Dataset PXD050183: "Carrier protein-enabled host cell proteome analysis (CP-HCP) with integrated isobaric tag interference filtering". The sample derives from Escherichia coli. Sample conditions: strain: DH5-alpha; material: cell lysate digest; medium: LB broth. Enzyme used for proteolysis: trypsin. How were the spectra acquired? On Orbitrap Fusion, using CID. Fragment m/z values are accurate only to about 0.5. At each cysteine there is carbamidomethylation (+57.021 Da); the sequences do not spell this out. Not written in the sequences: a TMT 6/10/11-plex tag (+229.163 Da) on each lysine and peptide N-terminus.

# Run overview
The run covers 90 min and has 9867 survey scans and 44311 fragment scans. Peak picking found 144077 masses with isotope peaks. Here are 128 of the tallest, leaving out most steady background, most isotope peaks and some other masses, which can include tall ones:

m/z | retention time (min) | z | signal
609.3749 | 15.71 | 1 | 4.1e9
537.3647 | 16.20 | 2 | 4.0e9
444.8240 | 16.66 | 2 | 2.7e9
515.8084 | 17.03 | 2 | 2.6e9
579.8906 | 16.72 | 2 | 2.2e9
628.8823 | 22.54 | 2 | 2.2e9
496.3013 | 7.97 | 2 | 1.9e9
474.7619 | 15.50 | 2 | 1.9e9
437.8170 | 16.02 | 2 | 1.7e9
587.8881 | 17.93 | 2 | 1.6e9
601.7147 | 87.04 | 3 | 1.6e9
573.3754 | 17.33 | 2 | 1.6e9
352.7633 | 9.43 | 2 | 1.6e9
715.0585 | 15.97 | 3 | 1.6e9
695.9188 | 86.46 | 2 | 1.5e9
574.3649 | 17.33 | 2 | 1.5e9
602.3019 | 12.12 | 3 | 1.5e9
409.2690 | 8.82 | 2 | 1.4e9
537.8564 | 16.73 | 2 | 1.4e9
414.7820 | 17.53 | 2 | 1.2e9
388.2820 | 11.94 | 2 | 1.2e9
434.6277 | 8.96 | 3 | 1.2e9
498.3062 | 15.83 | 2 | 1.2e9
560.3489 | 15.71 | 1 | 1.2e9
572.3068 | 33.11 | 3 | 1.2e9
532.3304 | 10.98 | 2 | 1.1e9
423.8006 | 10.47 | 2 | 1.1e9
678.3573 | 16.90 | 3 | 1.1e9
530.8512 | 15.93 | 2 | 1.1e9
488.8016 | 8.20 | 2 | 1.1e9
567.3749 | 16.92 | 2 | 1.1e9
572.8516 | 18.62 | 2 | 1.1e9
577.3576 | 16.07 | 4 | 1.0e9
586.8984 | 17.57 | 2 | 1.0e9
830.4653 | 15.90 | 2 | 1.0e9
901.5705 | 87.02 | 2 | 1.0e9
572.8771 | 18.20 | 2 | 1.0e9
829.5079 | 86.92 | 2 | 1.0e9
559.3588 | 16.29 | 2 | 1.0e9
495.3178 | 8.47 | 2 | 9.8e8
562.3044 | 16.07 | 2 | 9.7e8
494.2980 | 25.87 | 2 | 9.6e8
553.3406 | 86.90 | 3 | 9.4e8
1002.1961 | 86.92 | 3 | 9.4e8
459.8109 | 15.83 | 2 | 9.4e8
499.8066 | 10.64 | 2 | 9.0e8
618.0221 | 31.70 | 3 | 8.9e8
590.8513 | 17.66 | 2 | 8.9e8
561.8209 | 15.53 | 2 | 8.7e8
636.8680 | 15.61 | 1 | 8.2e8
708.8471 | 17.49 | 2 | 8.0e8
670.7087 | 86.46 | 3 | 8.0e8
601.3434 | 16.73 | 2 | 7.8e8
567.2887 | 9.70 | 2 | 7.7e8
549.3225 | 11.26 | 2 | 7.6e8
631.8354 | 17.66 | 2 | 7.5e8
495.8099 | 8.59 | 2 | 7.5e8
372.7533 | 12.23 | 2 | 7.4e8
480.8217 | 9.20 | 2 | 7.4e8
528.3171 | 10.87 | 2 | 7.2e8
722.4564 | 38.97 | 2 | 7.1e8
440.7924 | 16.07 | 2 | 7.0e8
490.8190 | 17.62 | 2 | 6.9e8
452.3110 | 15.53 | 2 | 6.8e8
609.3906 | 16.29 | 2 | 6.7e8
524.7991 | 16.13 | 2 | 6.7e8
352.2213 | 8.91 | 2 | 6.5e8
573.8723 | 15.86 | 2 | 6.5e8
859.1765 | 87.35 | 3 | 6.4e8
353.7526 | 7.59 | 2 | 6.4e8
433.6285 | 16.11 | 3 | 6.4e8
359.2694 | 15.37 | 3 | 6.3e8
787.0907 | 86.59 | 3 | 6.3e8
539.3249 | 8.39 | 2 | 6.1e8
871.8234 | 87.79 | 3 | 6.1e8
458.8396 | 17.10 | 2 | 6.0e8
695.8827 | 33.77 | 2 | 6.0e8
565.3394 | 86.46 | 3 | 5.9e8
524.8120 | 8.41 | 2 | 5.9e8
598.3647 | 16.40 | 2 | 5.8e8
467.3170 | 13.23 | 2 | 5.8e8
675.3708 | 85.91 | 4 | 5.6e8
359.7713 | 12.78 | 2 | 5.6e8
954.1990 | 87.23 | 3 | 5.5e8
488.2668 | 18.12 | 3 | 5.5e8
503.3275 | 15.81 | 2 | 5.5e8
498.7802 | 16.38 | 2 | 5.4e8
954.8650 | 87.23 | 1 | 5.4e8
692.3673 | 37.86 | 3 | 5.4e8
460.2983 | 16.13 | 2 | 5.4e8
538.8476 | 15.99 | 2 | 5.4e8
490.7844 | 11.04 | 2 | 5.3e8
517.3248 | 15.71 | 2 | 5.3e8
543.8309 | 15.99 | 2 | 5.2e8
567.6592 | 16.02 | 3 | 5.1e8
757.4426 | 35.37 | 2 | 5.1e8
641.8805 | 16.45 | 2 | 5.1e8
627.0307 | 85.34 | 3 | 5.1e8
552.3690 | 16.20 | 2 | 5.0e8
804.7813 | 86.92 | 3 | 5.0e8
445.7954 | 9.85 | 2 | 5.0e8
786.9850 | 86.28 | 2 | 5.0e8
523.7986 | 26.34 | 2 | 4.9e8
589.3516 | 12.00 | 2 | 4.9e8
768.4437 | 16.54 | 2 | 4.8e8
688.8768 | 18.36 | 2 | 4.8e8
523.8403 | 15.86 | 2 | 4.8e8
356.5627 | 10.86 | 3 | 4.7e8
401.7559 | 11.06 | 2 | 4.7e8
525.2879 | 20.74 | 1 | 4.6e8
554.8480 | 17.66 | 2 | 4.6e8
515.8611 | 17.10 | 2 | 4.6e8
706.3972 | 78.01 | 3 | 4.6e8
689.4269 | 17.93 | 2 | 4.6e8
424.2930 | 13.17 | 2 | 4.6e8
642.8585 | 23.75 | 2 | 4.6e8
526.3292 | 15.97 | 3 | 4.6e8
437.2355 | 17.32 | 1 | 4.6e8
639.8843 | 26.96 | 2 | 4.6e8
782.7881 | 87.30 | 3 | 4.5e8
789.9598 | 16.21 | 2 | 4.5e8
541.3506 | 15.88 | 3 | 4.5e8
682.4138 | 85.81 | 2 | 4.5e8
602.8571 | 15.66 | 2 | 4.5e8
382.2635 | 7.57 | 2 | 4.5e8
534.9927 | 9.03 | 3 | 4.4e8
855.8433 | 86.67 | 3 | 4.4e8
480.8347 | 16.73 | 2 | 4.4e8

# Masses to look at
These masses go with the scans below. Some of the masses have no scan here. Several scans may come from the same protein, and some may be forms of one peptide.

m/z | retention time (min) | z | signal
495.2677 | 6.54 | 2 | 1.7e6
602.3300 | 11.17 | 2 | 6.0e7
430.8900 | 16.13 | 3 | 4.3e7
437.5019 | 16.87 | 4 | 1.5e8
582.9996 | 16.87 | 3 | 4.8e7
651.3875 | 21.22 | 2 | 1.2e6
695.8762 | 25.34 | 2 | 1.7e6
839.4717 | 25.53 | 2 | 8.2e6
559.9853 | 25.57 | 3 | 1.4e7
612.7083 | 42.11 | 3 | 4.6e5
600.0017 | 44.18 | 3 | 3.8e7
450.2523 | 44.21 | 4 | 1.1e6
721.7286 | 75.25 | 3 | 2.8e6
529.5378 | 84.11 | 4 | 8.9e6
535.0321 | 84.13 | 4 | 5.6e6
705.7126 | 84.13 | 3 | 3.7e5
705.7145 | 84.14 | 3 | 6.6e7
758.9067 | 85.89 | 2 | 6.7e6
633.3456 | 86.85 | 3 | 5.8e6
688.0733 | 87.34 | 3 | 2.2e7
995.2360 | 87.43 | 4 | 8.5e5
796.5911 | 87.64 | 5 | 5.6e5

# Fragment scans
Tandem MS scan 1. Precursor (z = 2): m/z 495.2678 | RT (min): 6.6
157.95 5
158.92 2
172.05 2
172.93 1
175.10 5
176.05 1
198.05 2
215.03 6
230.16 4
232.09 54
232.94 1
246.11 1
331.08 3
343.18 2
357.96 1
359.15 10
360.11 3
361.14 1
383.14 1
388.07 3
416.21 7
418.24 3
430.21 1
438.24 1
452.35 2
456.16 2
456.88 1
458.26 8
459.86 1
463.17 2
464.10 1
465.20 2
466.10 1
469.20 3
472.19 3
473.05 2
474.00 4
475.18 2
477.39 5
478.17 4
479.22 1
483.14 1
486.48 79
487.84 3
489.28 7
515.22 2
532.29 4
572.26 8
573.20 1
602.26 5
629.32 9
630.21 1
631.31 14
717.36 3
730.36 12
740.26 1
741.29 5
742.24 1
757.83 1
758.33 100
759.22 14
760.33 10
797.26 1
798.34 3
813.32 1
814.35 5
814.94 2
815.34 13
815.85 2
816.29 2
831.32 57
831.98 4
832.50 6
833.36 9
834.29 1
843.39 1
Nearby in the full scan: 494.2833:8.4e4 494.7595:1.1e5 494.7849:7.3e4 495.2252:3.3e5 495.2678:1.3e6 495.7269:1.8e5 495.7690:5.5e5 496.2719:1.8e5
Matches:
- EVNGEGR (99%)
From: Thioredoxin/glutathione peroxidase BtuE (btuE, P06610)
Peak identities:
157.95,y1-17
175.10,y1
215.03,y2-17
232.09,y2
359.15,b1
360.11,b1 isotope
418.24,y4
458.26,b2
486.48,precursor-18^2
532.29,y5
572.26,b3
573.20,b3 isotope
629.32,b4
630.21,b4 isotope
631.31,y6
730.36,a5
741.29,b5-17
742.24,b5-17 isotope
758.33,b5
759.22,b5 isotope
798.34,b6-17
815.34,b6

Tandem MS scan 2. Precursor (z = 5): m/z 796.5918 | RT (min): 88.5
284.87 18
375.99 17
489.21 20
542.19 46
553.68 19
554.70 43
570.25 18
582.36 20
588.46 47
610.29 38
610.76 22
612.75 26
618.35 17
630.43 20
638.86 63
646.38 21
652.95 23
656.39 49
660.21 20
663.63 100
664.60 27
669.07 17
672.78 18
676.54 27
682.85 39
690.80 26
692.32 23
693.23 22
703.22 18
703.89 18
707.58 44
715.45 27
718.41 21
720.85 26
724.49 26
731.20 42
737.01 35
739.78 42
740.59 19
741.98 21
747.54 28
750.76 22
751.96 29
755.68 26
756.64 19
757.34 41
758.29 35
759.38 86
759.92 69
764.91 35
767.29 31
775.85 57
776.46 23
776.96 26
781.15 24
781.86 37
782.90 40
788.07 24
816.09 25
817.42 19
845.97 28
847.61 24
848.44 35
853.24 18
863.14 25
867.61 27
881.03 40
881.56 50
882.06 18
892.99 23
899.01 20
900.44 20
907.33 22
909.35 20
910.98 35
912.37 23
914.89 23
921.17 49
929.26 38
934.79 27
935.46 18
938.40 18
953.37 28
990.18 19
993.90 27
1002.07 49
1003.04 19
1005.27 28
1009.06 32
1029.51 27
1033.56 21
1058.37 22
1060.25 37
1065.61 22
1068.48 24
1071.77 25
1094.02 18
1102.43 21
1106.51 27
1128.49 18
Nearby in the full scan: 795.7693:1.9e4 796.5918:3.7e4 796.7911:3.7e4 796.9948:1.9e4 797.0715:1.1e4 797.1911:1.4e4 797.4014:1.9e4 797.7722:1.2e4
Matches:
- FDVSVEAELGQLGGQEDDVQVNEADALYTNPAQAR at M+1 (30%)
- FDVSVEAELGQLGGQEDDVQVN(+0.98)EADALYTNPAQAR (20%)
- FDVSVEAELGQ(+0.98)LGGQEDDVQVNEADALYTNPAQAR (15%)
- FDVSVEAELGQLGGQ(+0.98)EDDVQVNEADALYTNPAQAR (10%)
Either deamidation, or the instrument picked a heavier isotope.
From: D-tagatose-1,6-bisphosphate aldolase subunit GatY (gatY, P0C8J6), if the peptide is right
Peak identities for the leading candidate:
542.19,y5
656.39,y6
757.34,y7
1033.56,y9
1060.25,b18^2
1106.51,b8

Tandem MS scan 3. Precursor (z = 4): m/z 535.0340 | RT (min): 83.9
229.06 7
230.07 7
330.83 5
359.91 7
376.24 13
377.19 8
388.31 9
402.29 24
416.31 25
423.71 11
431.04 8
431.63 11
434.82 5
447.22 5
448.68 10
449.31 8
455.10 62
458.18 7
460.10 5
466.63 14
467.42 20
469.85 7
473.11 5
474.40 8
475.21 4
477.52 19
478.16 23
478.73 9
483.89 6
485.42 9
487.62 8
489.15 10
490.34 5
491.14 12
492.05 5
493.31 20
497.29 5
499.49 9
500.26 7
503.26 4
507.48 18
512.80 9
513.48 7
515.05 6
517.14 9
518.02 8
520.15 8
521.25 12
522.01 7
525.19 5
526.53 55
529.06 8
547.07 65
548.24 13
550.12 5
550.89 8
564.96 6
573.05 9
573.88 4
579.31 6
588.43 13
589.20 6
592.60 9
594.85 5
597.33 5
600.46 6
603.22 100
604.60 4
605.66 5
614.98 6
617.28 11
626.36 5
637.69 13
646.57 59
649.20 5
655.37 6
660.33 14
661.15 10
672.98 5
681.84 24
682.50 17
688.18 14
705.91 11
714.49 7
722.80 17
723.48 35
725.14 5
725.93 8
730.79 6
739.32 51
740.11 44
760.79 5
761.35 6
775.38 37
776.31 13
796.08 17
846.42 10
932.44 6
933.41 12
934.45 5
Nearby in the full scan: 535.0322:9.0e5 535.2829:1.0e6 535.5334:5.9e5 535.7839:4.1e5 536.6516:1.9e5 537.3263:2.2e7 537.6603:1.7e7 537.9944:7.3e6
Matches: no reliable match

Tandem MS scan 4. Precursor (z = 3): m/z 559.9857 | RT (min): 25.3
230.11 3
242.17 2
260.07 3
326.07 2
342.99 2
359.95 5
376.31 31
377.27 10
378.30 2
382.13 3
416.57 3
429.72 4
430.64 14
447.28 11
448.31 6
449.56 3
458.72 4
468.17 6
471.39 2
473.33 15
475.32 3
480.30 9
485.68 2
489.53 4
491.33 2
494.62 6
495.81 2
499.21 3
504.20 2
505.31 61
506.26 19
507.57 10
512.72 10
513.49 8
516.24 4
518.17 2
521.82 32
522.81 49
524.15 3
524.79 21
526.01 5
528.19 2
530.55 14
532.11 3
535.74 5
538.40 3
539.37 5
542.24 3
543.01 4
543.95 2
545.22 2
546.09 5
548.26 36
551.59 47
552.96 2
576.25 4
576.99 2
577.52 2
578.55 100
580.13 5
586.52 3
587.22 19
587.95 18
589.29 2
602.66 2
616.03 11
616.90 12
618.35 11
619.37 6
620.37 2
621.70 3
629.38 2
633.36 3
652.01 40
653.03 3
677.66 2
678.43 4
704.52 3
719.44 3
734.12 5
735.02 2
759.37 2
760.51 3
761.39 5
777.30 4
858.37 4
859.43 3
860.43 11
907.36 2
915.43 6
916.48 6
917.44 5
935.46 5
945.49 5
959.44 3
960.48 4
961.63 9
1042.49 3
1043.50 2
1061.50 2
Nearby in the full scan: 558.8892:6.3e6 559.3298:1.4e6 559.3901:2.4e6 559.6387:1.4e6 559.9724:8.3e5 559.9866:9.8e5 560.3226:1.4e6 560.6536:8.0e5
Matches:
- DIDGEVTTLEK (90%)
From: Thioredoxin/glutathione peroxidase BtuE (btuE, P06610)
Peak identities:
376.31,y1
377.27,y1 isotope
480.30,b7^2
505.31,y2
506.26,y2 isotope
521.82,b8-18^2
524.79,y7^2
530.55,b8^2
578.55,b9-18^2
587.22,b9^2
618.35,y3
652.01,b10^2
719.44,y4
759.37,b5
858.37,b6
959.44,b7

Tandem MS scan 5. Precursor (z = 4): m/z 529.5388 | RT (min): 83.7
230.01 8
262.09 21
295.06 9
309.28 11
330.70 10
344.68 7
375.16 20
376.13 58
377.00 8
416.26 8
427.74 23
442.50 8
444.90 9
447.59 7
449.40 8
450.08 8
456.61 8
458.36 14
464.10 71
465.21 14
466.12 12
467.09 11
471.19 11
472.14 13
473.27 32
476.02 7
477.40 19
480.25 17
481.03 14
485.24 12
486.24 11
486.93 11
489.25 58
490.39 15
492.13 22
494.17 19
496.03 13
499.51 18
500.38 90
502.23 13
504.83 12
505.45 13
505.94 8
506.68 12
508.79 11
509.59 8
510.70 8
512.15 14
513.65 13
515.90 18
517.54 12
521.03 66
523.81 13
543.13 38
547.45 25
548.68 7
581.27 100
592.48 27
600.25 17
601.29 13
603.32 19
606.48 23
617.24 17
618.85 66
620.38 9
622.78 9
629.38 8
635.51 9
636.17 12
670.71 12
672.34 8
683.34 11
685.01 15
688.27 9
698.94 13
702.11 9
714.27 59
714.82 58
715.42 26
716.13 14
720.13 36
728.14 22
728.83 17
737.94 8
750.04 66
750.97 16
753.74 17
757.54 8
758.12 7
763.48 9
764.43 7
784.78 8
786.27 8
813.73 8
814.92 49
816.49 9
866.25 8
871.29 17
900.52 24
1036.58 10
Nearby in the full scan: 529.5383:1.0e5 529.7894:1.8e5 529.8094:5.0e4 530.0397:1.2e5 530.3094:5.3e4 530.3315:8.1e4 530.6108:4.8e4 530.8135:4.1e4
Matches:
- SVMIDASHLPFAQNISR (99%)
From: D-tagatose-1,6-bisphosphate aldolase subunit GatY (gatY, P0C8J6)
Peak identities:
262.09,y2
344.68,y6^2
375.16,y3
416.26,b2
489.25,y4
490.39,y4 isotope
617.24,y5
635.51,y11^2
688.27,y6
714.27,b11^2
750.04,b12^2
784.78,y14^2

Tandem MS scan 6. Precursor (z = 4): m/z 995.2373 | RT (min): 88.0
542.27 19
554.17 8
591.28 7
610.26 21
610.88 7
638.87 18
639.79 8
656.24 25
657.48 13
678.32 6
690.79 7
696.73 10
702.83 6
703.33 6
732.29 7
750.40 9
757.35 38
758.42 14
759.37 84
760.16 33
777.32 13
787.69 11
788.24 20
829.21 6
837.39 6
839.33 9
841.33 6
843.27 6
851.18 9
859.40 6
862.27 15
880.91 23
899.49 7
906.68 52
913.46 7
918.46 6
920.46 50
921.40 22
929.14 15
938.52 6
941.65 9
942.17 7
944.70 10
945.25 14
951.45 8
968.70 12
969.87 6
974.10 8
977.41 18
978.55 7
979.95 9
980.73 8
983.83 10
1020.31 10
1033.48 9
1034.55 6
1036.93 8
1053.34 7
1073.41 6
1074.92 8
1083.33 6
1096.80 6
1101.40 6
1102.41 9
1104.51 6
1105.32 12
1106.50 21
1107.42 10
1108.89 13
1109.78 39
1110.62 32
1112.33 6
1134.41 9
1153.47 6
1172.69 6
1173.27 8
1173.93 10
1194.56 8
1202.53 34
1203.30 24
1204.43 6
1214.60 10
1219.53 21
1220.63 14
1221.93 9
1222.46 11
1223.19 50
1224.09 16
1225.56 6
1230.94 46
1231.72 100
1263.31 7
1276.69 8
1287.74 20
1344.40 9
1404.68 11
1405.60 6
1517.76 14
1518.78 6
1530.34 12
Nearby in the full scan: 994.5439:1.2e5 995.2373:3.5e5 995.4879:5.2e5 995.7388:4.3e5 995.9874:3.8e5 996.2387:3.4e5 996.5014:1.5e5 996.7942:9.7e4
Matches:
- FDVSVEAELGQLGGQEDDVQVNEADALYTNPAQAR (99%)
From: D-tagatose-1,6-bisphosphate aldolase subunit GatY (gatY, P0C8J6)
Peak identities:
542.27,y5
591.28,b3
610.26,y11^2 or b9^2
656.24,y6
678.32,b4
757.35,y7
758.42,y7 isotope
759.37,b5-18 or b12^2
777.32,b5
920.46,y8
921.40,y8 isotope
977.41,b7
978.55,b7 isotope
1033.48,y9
1034.55,y9 isotope
1104.51,y10
1106.50,b8
1107.42,b8 isotope
1109.78,b19^2 or y20^2
1173.93,y21^2 or b20^2
1202.53,y22^2
1219.53,y11
1220.63,y11 isotope
1223.19,b21^2
1230.94,y23^2
1276.69,b10
1287.74,y24^2
1404.68,b11
1405.60,b11 isotope
1517.76,b12
1518.78,b12 isotope

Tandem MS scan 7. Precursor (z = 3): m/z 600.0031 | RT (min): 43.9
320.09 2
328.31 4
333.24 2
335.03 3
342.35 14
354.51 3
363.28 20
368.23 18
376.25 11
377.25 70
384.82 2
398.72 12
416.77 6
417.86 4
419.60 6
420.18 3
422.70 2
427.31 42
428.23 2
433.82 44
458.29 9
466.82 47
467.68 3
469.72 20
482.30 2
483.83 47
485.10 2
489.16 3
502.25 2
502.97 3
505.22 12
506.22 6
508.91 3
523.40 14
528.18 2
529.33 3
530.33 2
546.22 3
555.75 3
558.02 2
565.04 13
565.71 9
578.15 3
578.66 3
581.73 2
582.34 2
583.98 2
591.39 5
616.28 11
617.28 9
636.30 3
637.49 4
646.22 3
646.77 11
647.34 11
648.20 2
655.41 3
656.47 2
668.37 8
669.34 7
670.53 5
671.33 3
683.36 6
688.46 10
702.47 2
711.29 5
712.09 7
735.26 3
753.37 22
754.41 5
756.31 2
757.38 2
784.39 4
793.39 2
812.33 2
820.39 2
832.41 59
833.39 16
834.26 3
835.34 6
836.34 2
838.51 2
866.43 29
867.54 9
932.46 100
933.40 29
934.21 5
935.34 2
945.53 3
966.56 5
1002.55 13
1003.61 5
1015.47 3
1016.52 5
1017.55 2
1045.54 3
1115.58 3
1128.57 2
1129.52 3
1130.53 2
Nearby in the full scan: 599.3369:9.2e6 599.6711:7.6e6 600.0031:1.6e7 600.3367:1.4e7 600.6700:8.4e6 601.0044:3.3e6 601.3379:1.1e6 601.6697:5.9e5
Compared with scan 5, this peptide measures about 317.14 Da lighter. The peaks in common include that scan's y4, y5 and y6. Shifted by that mass, divided by the ion's charge: that scan's b11^2 to 555.75 (b8^2 here), b12^2 to 591.39 (b9^2 here).
Matches:
- IDASHLPFAQNISR (99%)
From: D-tagatose-1,6-bisphosphate aldolase subunit GatY (gatY, P0C8J6)
Peak identities:
377.25,b5^2
433.82,b6^2
458.29,b2
466.82,y8^2
489.16,y4
523.40,y9^2
529.33,b3
555.75,b8^2
591.39,b9^2
616.28,b4
617.28,y5
646.77,b10-17^2 or b10-18^2
655.41,b10^2
688.46,y6
753.37,b5
754.41,b5 isotope
835.34,y7
836.34,y7 isotope
866.43,b6
867.54,b6 isotope
932.46,y8
933.40,y8 isotope
945.53,b7-18
1045.54,y9

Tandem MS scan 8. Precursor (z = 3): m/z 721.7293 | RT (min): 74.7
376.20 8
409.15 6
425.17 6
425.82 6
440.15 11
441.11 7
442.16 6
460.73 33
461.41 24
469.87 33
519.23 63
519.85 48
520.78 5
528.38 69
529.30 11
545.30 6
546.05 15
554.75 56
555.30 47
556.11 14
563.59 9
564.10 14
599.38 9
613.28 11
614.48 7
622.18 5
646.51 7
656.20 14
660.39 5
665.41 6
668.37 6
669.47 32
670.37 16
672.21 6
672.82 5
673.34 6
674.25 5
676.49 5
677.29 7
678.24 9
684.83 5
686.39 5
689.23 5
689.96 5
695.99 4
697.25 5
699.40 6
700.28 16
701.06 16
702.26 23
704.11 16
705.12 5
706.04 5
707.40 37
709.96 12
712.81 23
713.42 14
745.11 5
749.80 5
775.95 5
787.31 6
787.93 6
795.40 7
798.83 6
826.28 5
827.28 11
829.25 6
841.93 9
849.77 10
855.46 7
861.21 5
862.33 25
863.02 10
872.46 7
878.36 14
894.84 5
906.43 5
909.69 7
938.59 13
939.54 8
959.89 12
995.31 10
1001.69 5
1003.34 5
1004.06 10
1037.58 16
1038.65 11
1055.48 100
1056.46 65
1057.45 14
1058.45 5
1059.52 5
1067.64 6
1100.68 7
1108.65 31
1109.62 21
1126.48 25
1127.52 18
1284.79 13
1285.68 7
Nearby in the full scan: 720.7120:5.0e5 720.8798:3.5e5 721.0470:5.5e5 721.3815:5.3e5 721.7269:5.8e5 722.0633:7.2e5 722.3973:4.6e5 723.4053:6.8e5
Matches:
- LIAAAPTAVAPEESGFYAR (99%)
From: Thioredoxin/glutathione peroxidase BtuE (btuE, P06610)
Peak identities:
409.15,y3
469.87,b8^2
519.23,b9^2
528.38,y9^2
546.05,b10-18^2
554.75,b10^2
563.59,y10^2
613.28,y5
669.47,b5
670.37,b5 isotope
699.40,y13^2
700.28,y6
775.95,b14^2
829.25,y7
938.59,b8
939.54,b8 isotope
995.31,b18^2
1037.58,b9
1038.65,b9 isotope
1055.48,y9
1056.46,y9 isotope
1108.65,b10
1109.62,b10 isotope
1126.48,y10
1127.52,y10 isotope

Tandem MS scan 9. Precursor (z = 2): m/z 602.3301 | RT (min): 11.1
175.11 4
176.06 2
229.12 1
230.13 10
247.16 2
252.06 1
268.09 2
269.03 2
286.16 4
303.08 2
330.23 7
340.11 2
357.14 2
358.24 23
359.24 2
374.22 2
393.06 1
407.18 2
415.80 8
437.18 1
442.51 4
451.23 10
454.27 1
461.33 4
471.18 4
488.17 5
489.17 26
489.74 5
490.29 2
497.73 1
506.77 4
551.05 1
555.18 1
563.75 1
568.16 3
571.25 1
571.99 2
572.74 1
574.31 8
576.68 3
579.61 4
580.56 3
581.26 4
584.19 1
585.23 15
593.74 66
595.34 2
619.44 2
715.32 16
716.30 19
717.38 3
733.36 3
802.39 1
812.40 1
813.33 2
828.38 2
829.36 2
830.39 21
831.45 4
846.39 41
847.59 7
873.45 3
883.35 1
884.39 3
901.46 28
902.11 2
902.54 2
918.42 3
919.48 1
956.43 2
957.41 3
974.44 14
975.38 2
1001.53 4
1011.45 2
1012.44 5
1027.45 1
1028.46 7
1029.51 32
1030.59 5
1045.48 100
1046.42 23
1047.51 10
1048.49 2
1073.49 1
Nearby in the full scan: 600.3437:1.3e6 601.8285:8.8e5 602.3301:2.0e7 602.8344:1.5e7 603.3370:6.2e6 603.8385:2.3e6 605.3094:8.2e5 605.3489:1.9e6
Matches:
- QMLNNAQR (99%)
From: D-tagatose-1,6-bisphosphate aldolase subunit GatY (gatY, P0C8J6)
Peak identities:
175.11,y1
286.16,y2-17
330.23,a1
357.14,y3-17
358.24,b1
359.24,b1 isotope
461.33,a2
488.17,y4
489.17,b2
574.31,a3
585.23,b3-17 or y5-17
593.74,precursor-18^2
715.32,y6
716.30,b4
717.38,b4 isotope
828.38,y7-18
830.39,b5
831.45,b5 isotope
846.39,y7
847.59,y7 isotope
873.45,a6
884.39,b6-17
901.46,b6
1001.53,a7
1012.44,b7-17
1029.51,b7
1030.59,b7 isotope

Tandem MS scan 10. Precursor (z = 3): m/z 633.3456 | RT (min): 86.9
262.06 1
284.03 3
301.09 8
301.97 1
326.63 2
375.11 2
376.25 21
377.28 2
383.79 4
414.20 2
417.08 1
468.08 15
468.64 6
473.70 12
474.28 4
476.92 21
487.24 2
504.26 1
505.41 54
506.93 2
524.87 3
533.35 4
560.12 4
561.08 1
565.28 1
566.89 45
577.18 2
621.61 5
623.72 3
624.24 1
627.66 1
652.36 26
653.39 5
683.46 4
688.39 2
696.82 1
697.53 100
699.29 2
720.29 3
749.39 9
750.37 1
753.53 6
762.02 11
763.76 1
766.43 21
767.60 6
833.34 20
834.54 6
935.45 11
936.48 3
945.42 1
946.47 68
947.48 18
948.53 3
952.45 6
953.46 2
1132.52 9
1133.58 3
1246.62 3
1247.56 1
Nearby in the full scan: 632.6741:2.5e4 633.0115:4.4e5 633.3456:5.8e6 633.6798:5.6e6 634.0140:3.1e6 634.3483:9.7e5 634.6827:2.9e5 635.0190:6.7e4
Matches:
- YPDDILWNFEK (99%)
From: Thioredoxin/glutathione peroxidase BtuE (btuE, P06610)
Peak identities:
376.25,y1
377.28,y1 isotope
383.79,y4^2
468.08,y5-18^2 or y5-17^2
473.70,b6^2
476.92,y5^2
505.41,y2
533.35,y6^2
566.89,b7^2
623.72,b8^2
652.36,y3
653.39,y3 isotope
697.53,b9^2
720.29,b4
749.39,y4-17
750.37,y4-17 isotope
762.02,b10^2
766.43,y4
767.60,y4 isotope
833.34,b5
834.54,b5 isotope
935.45,y5-17
936.48,y5-17 isotope
946.47,b6
947.48,b6 isotope
952.45,y5
953.46,y5 isotope
1132.52,b7
1133.58,b7 isotope
1246.62,b8
1247.56,b8 isotope

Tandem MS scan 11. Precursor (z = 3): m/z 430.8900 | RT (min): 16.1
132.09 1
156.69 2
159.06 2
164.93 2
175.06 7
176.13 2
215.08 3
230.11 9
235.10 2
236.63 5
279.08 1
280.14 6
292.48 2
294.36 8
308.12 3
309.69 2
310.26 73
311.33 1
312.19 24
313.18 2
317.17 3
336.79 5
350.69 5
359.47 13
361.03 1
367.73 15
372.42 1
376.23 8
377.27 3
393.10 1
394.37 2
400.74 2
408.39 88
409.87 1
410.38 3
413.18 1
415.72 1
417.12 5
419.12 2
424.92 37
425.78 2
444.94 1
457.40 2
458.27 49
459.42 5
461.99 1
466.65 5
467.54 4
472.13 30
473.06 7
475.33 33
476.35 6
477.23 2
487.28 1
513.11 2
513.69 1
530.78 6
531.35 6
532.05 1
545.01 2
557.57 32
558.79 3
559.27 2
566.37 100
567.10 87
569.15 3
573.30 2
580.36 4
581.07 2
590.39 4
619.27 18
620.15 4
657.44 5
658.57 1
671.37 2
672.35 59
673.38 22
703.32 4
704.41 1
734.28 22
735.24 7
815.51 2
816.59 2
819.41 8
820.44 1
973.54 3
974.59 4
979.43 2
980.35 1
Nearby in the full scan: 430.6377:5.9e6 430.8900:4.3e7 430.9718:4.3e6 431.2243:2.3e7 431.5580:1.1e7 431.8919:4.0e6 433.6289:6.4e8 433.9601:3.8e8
Matches:
- EVVDFCHR (99%)
From: D-tagatose-1,6-bisphosphate aldolase subunit GatY (gatY, P0C8J6)
Peak identities:
175.06,y1
230.11,b2^2
236.63,y3^2
310.26,y4^2
312.19,y2
336.79,b4^2
367.73,y5^2
408.39,y6-18^2
417.12,y6^2
424.92,precursor-18^3
458.27,b2
459.42,b2 isotope
466.65,y7^2
472.13,y3
473.06,y3 isotope
619.27,y4
620.15,y4 isotope
672.35,b4
673.38,b4 isotope
734.28,y5
735.24,y5 isotope
819.41,b5
820.44,b5 isotope
979.43,b6
980.35,b6 isotope

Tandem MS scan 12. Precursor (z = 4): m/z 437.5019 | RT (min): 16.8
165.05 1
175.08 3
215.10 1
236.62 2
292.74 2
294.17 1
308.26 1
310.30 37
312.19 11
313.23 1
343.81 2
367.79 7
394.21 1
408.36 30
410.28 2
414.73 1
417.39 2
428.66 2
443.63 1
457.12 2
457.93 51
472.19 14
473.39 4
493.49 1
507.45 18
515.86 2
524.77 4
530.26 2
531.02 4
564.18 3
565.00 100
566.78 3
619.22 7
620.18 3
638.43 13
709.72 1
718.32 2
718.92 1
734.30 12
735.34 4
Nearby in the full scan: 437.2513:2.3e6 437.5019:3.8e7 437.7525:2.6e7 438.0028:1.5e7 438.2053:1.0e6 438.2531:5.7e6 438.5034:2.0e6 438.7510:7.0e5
Compared with scan 11, this peptide measures about 456.33 Da heavier. Recurring here: that scan's y1, y2, y3, y4, y4^2, y5, y5^2 and y6^2. Shifted by that mass, divided by the ion's charge: that scan's b2^2 to 457.93 (b4^2 here), b4^2 to 565.00 (b6^2 here).
Matches:
- VKEVVDFCHR (99%)
From: D-tagatose-1,6-bisphosphate aldolase subunit GatY (gatY, P0C8J6)
Peak identities:
175.08,y1
310.30,y4^2
312.19,y2
343.81,b2^2
367.79,y5^2
408.36,b3^2 or y6-18^2
417.39,y6^2
457.93,b4^2
472.19,y3
473.39,y3 isotope
507.45,b5^2
565.00,b6^2
619.22,y4
620.18,y4 isotope
638.43,b7^2
718.32,b8^2
734.30,y5
735.34,y5 isotope

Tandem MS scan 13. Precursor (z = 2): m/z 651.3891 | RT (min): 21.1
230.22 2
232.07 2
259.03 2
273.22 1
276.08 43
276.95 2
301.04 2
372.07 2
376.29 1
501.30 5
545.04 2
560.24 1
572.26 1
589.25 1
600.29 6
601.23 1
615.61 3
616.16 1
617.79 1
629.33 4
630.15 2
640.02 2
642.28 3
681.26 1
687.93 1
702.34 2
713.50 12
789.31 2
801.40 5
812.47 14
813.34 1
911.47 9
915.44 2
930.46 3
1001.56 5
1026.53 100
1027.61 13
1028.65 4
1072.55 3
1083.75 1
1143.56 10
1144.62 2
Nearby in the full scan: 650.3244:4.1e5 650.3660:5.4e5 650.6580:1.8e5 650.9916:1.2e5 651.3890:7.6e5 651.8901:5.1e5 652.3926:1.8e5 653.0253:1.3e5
Matches:
- AAEVLVVDTR (99%)
From: Uncharacterized protein YncE (yncE, Q8X9X2)
Peak identities:
259.03,y2-17
276.08,y2
301.04,b1
600.29,b4
601.23,b4 isotope
642.28,precursor-18^2
702.34,y6
713.50,b5
801.40,y7
812.47,b6
813.34,b6 isotope
911.47,b7
930.46,y8
1001.56,y9
1026.53,b8
1027.61,b8 isotope

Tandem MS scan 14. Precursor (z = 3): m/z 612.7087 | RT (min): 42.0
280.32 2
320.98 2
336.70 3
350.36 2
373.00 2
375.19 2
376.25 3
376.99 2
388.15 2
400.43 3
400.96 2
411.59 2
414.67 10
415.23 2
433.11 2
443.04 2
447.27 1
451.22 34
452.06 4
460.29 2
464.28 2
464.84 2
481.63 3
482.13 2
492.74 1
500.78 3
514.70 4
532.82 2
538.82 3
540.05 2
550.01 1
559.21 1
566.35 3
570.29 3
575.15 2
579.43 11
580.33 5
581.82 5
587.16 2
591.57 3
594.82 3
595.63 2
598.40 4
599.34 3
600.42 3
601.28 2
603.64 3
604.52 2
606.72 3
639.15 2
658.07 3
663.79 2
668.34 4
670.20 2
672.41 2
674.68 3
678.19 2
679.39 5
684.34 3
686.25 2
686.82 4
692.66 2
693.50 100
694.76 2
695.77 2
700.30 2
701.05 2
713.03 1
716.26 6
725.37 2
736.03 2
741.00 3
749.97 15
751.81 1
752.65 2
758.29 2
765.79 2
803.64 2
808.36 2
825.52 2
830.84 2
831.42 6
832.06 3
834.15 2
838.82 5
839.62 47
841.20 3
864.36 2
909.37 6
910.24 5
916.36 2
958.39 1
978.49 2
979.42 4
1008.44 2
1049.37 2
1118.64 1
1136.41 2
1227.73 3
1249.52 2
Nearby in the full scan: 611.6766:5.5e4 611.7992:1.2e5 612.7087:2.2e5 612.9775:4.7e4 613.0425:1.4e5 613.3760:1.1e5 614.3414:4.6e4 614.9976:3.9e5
Matches:
- KIQVTELDLYR (99%)
From: Uncharacterized NAD(P)H oxidoreductase YcaK (ycaK, P43340)
Peak identities:
414.67,b3^2
451.22,y3
452.06,y3 isotope
566.35,y4
579.43,b6^2
679.39,y5
693.50,b8^2
749.97,b9^2
808.36,y6
909.37,y7
1008.44,y8
1249.52,y10

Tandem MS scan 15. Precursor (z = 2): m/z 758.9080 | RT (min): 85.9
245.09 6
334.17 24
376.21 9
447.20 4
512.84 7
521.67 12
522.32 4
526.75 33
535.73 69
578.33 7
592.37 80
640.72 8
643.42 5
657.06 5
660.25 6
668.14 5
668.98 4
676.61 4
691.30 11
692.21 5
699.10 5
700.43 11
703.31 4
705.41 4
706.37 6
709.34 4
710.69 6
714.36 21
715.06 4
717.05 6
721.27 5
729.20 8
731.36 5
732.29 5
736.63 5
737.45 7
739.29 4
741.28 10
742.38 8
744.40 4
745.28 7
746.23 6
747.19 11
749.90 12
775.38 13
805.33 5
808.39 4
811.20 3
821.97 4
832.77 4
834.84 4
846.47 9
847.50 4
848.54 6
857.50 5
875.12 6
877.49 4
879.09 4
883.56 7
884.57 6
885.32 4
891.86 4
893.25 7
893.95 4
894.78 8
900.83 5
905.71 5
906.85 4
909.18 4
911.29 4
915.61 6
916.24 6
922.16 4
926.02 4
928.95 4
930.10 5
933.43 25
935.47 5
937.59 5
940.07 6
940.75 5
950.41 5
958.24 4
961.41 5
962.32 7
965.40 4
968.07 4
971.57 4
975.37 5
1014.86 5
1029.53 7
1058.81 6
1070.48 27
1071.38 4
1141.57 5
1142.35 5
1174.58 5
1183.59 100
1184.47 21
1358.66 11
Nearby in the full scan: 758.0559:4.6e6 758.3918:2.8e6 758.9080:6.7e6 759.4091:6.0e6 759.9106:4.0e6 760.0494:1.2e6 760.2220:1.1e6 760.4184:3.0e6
Matches:
- SVMIDASHLPFA (99%)
From: D-tagatose-1,6-bisphosphate aldolase subunit GatY (gatY, P0C8J6)
Peak identities:
334.17,y3
447.20,y4
526.75,b8-18^2
535.73,b8^2
592.37,b9^2
640.72,b10^2
714.36,b11^2
749.90,precursor-18^2
775.38,b5
846.47,b6
847.50,b6 isotope
933.43,b7
1070.48,b8
1071.38,b8 isotope
1183.59,b9
1184.47,b9 isotope

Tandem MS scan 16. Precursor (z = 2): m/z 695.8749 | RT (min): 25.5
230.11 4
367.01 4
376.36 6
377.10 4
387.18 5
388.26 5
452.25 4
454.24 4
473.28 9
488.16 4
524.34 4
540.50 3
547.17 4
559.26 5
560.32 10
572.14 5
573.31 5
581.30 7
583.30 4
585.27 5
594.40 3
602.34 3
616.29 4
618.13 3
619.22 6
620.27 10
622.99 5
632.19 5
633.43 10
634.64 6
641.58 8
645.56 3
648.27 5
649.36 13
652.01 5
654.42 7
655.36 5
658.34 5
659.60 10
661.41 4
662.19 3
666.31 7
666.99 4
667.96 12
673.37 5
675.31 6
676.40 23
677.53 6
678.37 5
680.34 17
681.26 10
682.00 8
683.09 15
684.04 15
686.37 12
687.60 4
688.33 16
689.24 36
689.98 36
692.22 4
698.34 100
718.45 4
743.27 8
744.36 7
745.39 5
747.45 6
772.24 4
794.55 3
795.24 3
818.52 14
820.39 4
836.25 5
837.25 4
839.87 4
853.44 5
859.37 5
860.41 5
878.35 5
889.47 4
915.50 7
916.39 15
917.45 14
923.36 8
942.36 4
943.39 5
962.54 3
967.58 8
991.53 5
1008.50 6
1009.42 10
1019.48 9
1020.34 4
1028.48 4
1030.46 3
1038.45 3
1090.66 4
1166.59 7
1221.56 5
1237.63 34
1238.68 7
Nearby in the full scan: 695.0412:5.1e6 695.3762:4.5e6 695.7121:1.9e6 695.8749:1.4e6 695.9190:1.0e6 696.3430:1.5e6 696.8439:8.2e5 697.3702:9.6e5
Matches: unknown

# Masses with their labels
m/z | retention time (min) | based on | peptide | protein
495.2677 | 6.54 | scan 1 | EVNGEGR | btuE
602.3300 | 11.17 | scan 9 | QMLNNAQR | gatY
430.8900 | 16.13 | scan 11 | EVVDFCHR | gatY
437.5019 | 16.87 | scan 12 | VKEVVDFCHR | gatY
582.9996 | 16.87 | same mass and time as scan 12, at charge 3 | VKEVVDFCHR | gatY
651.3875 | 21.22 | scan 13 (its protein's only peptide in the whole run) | AAEVLVVDTR | yncE (rests on one peptide)
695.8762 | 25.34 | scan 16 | unlabelled | -
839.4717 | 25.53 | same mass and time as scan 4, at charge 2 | DIDGEVTTLEK | btuE
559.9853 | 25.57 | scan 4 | DIDGEVTTLEK | btuE
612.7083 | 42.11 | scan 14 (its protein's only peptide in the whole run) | KIQVTELDLYR | ycaK (rests on one peptide)
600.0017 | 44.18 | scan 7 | IDASHLPFAQNISR | gatY
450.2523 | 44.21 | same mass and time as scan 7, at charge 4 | IDASHLPFAQNISR | gatY
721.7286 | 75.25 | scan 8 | LIAAAPTAVAPEESGFYAR | btuE
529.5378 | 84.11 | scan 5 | SVMIDASHLPFAQNISR | gatY
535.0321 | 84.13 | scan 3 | unlabelled | -
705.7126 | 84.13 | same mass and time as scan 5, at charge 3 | SVMIDASHLPFAQNISR | gatY
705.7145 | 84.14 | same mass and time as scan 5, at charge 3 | SVMIDASHLPFAQNISR | gatY
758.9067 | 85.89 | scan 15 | SVMIDASHLPFA | gatY
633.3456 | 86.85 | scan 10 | YPDDILWNFEK | btuE
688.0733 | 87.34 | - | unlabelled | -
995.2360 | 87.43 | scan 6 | FDVSVEAELGQLGGQEDDVQVNEADALYTNPAQAR | gatY
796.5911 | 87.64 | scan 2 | FDVSVEAELGQLGGQEDDVQVNEADALYTNPAQAR at M+1 (only a guess) | gatY, if the peptide is right

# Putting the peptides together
- Scans 1, 4, 8 and 10: 4 peptides of Thioredoxin/glutathione peroxidase BtuE (btuE, P06610). These scans cover residues 12-22, 98-104, 111-129 and 139-149 of its 183 residues.
- Scans 5, 6, 7, 9, 11, 12 and 15: 7 peptides of D-tagatose-1,6-bisphosphate aldolase subunit GatY (gatY, P0C8J6). These scans cover residues 8-15 and 100-161 of its 284 residues. Scan 2 may belong here too.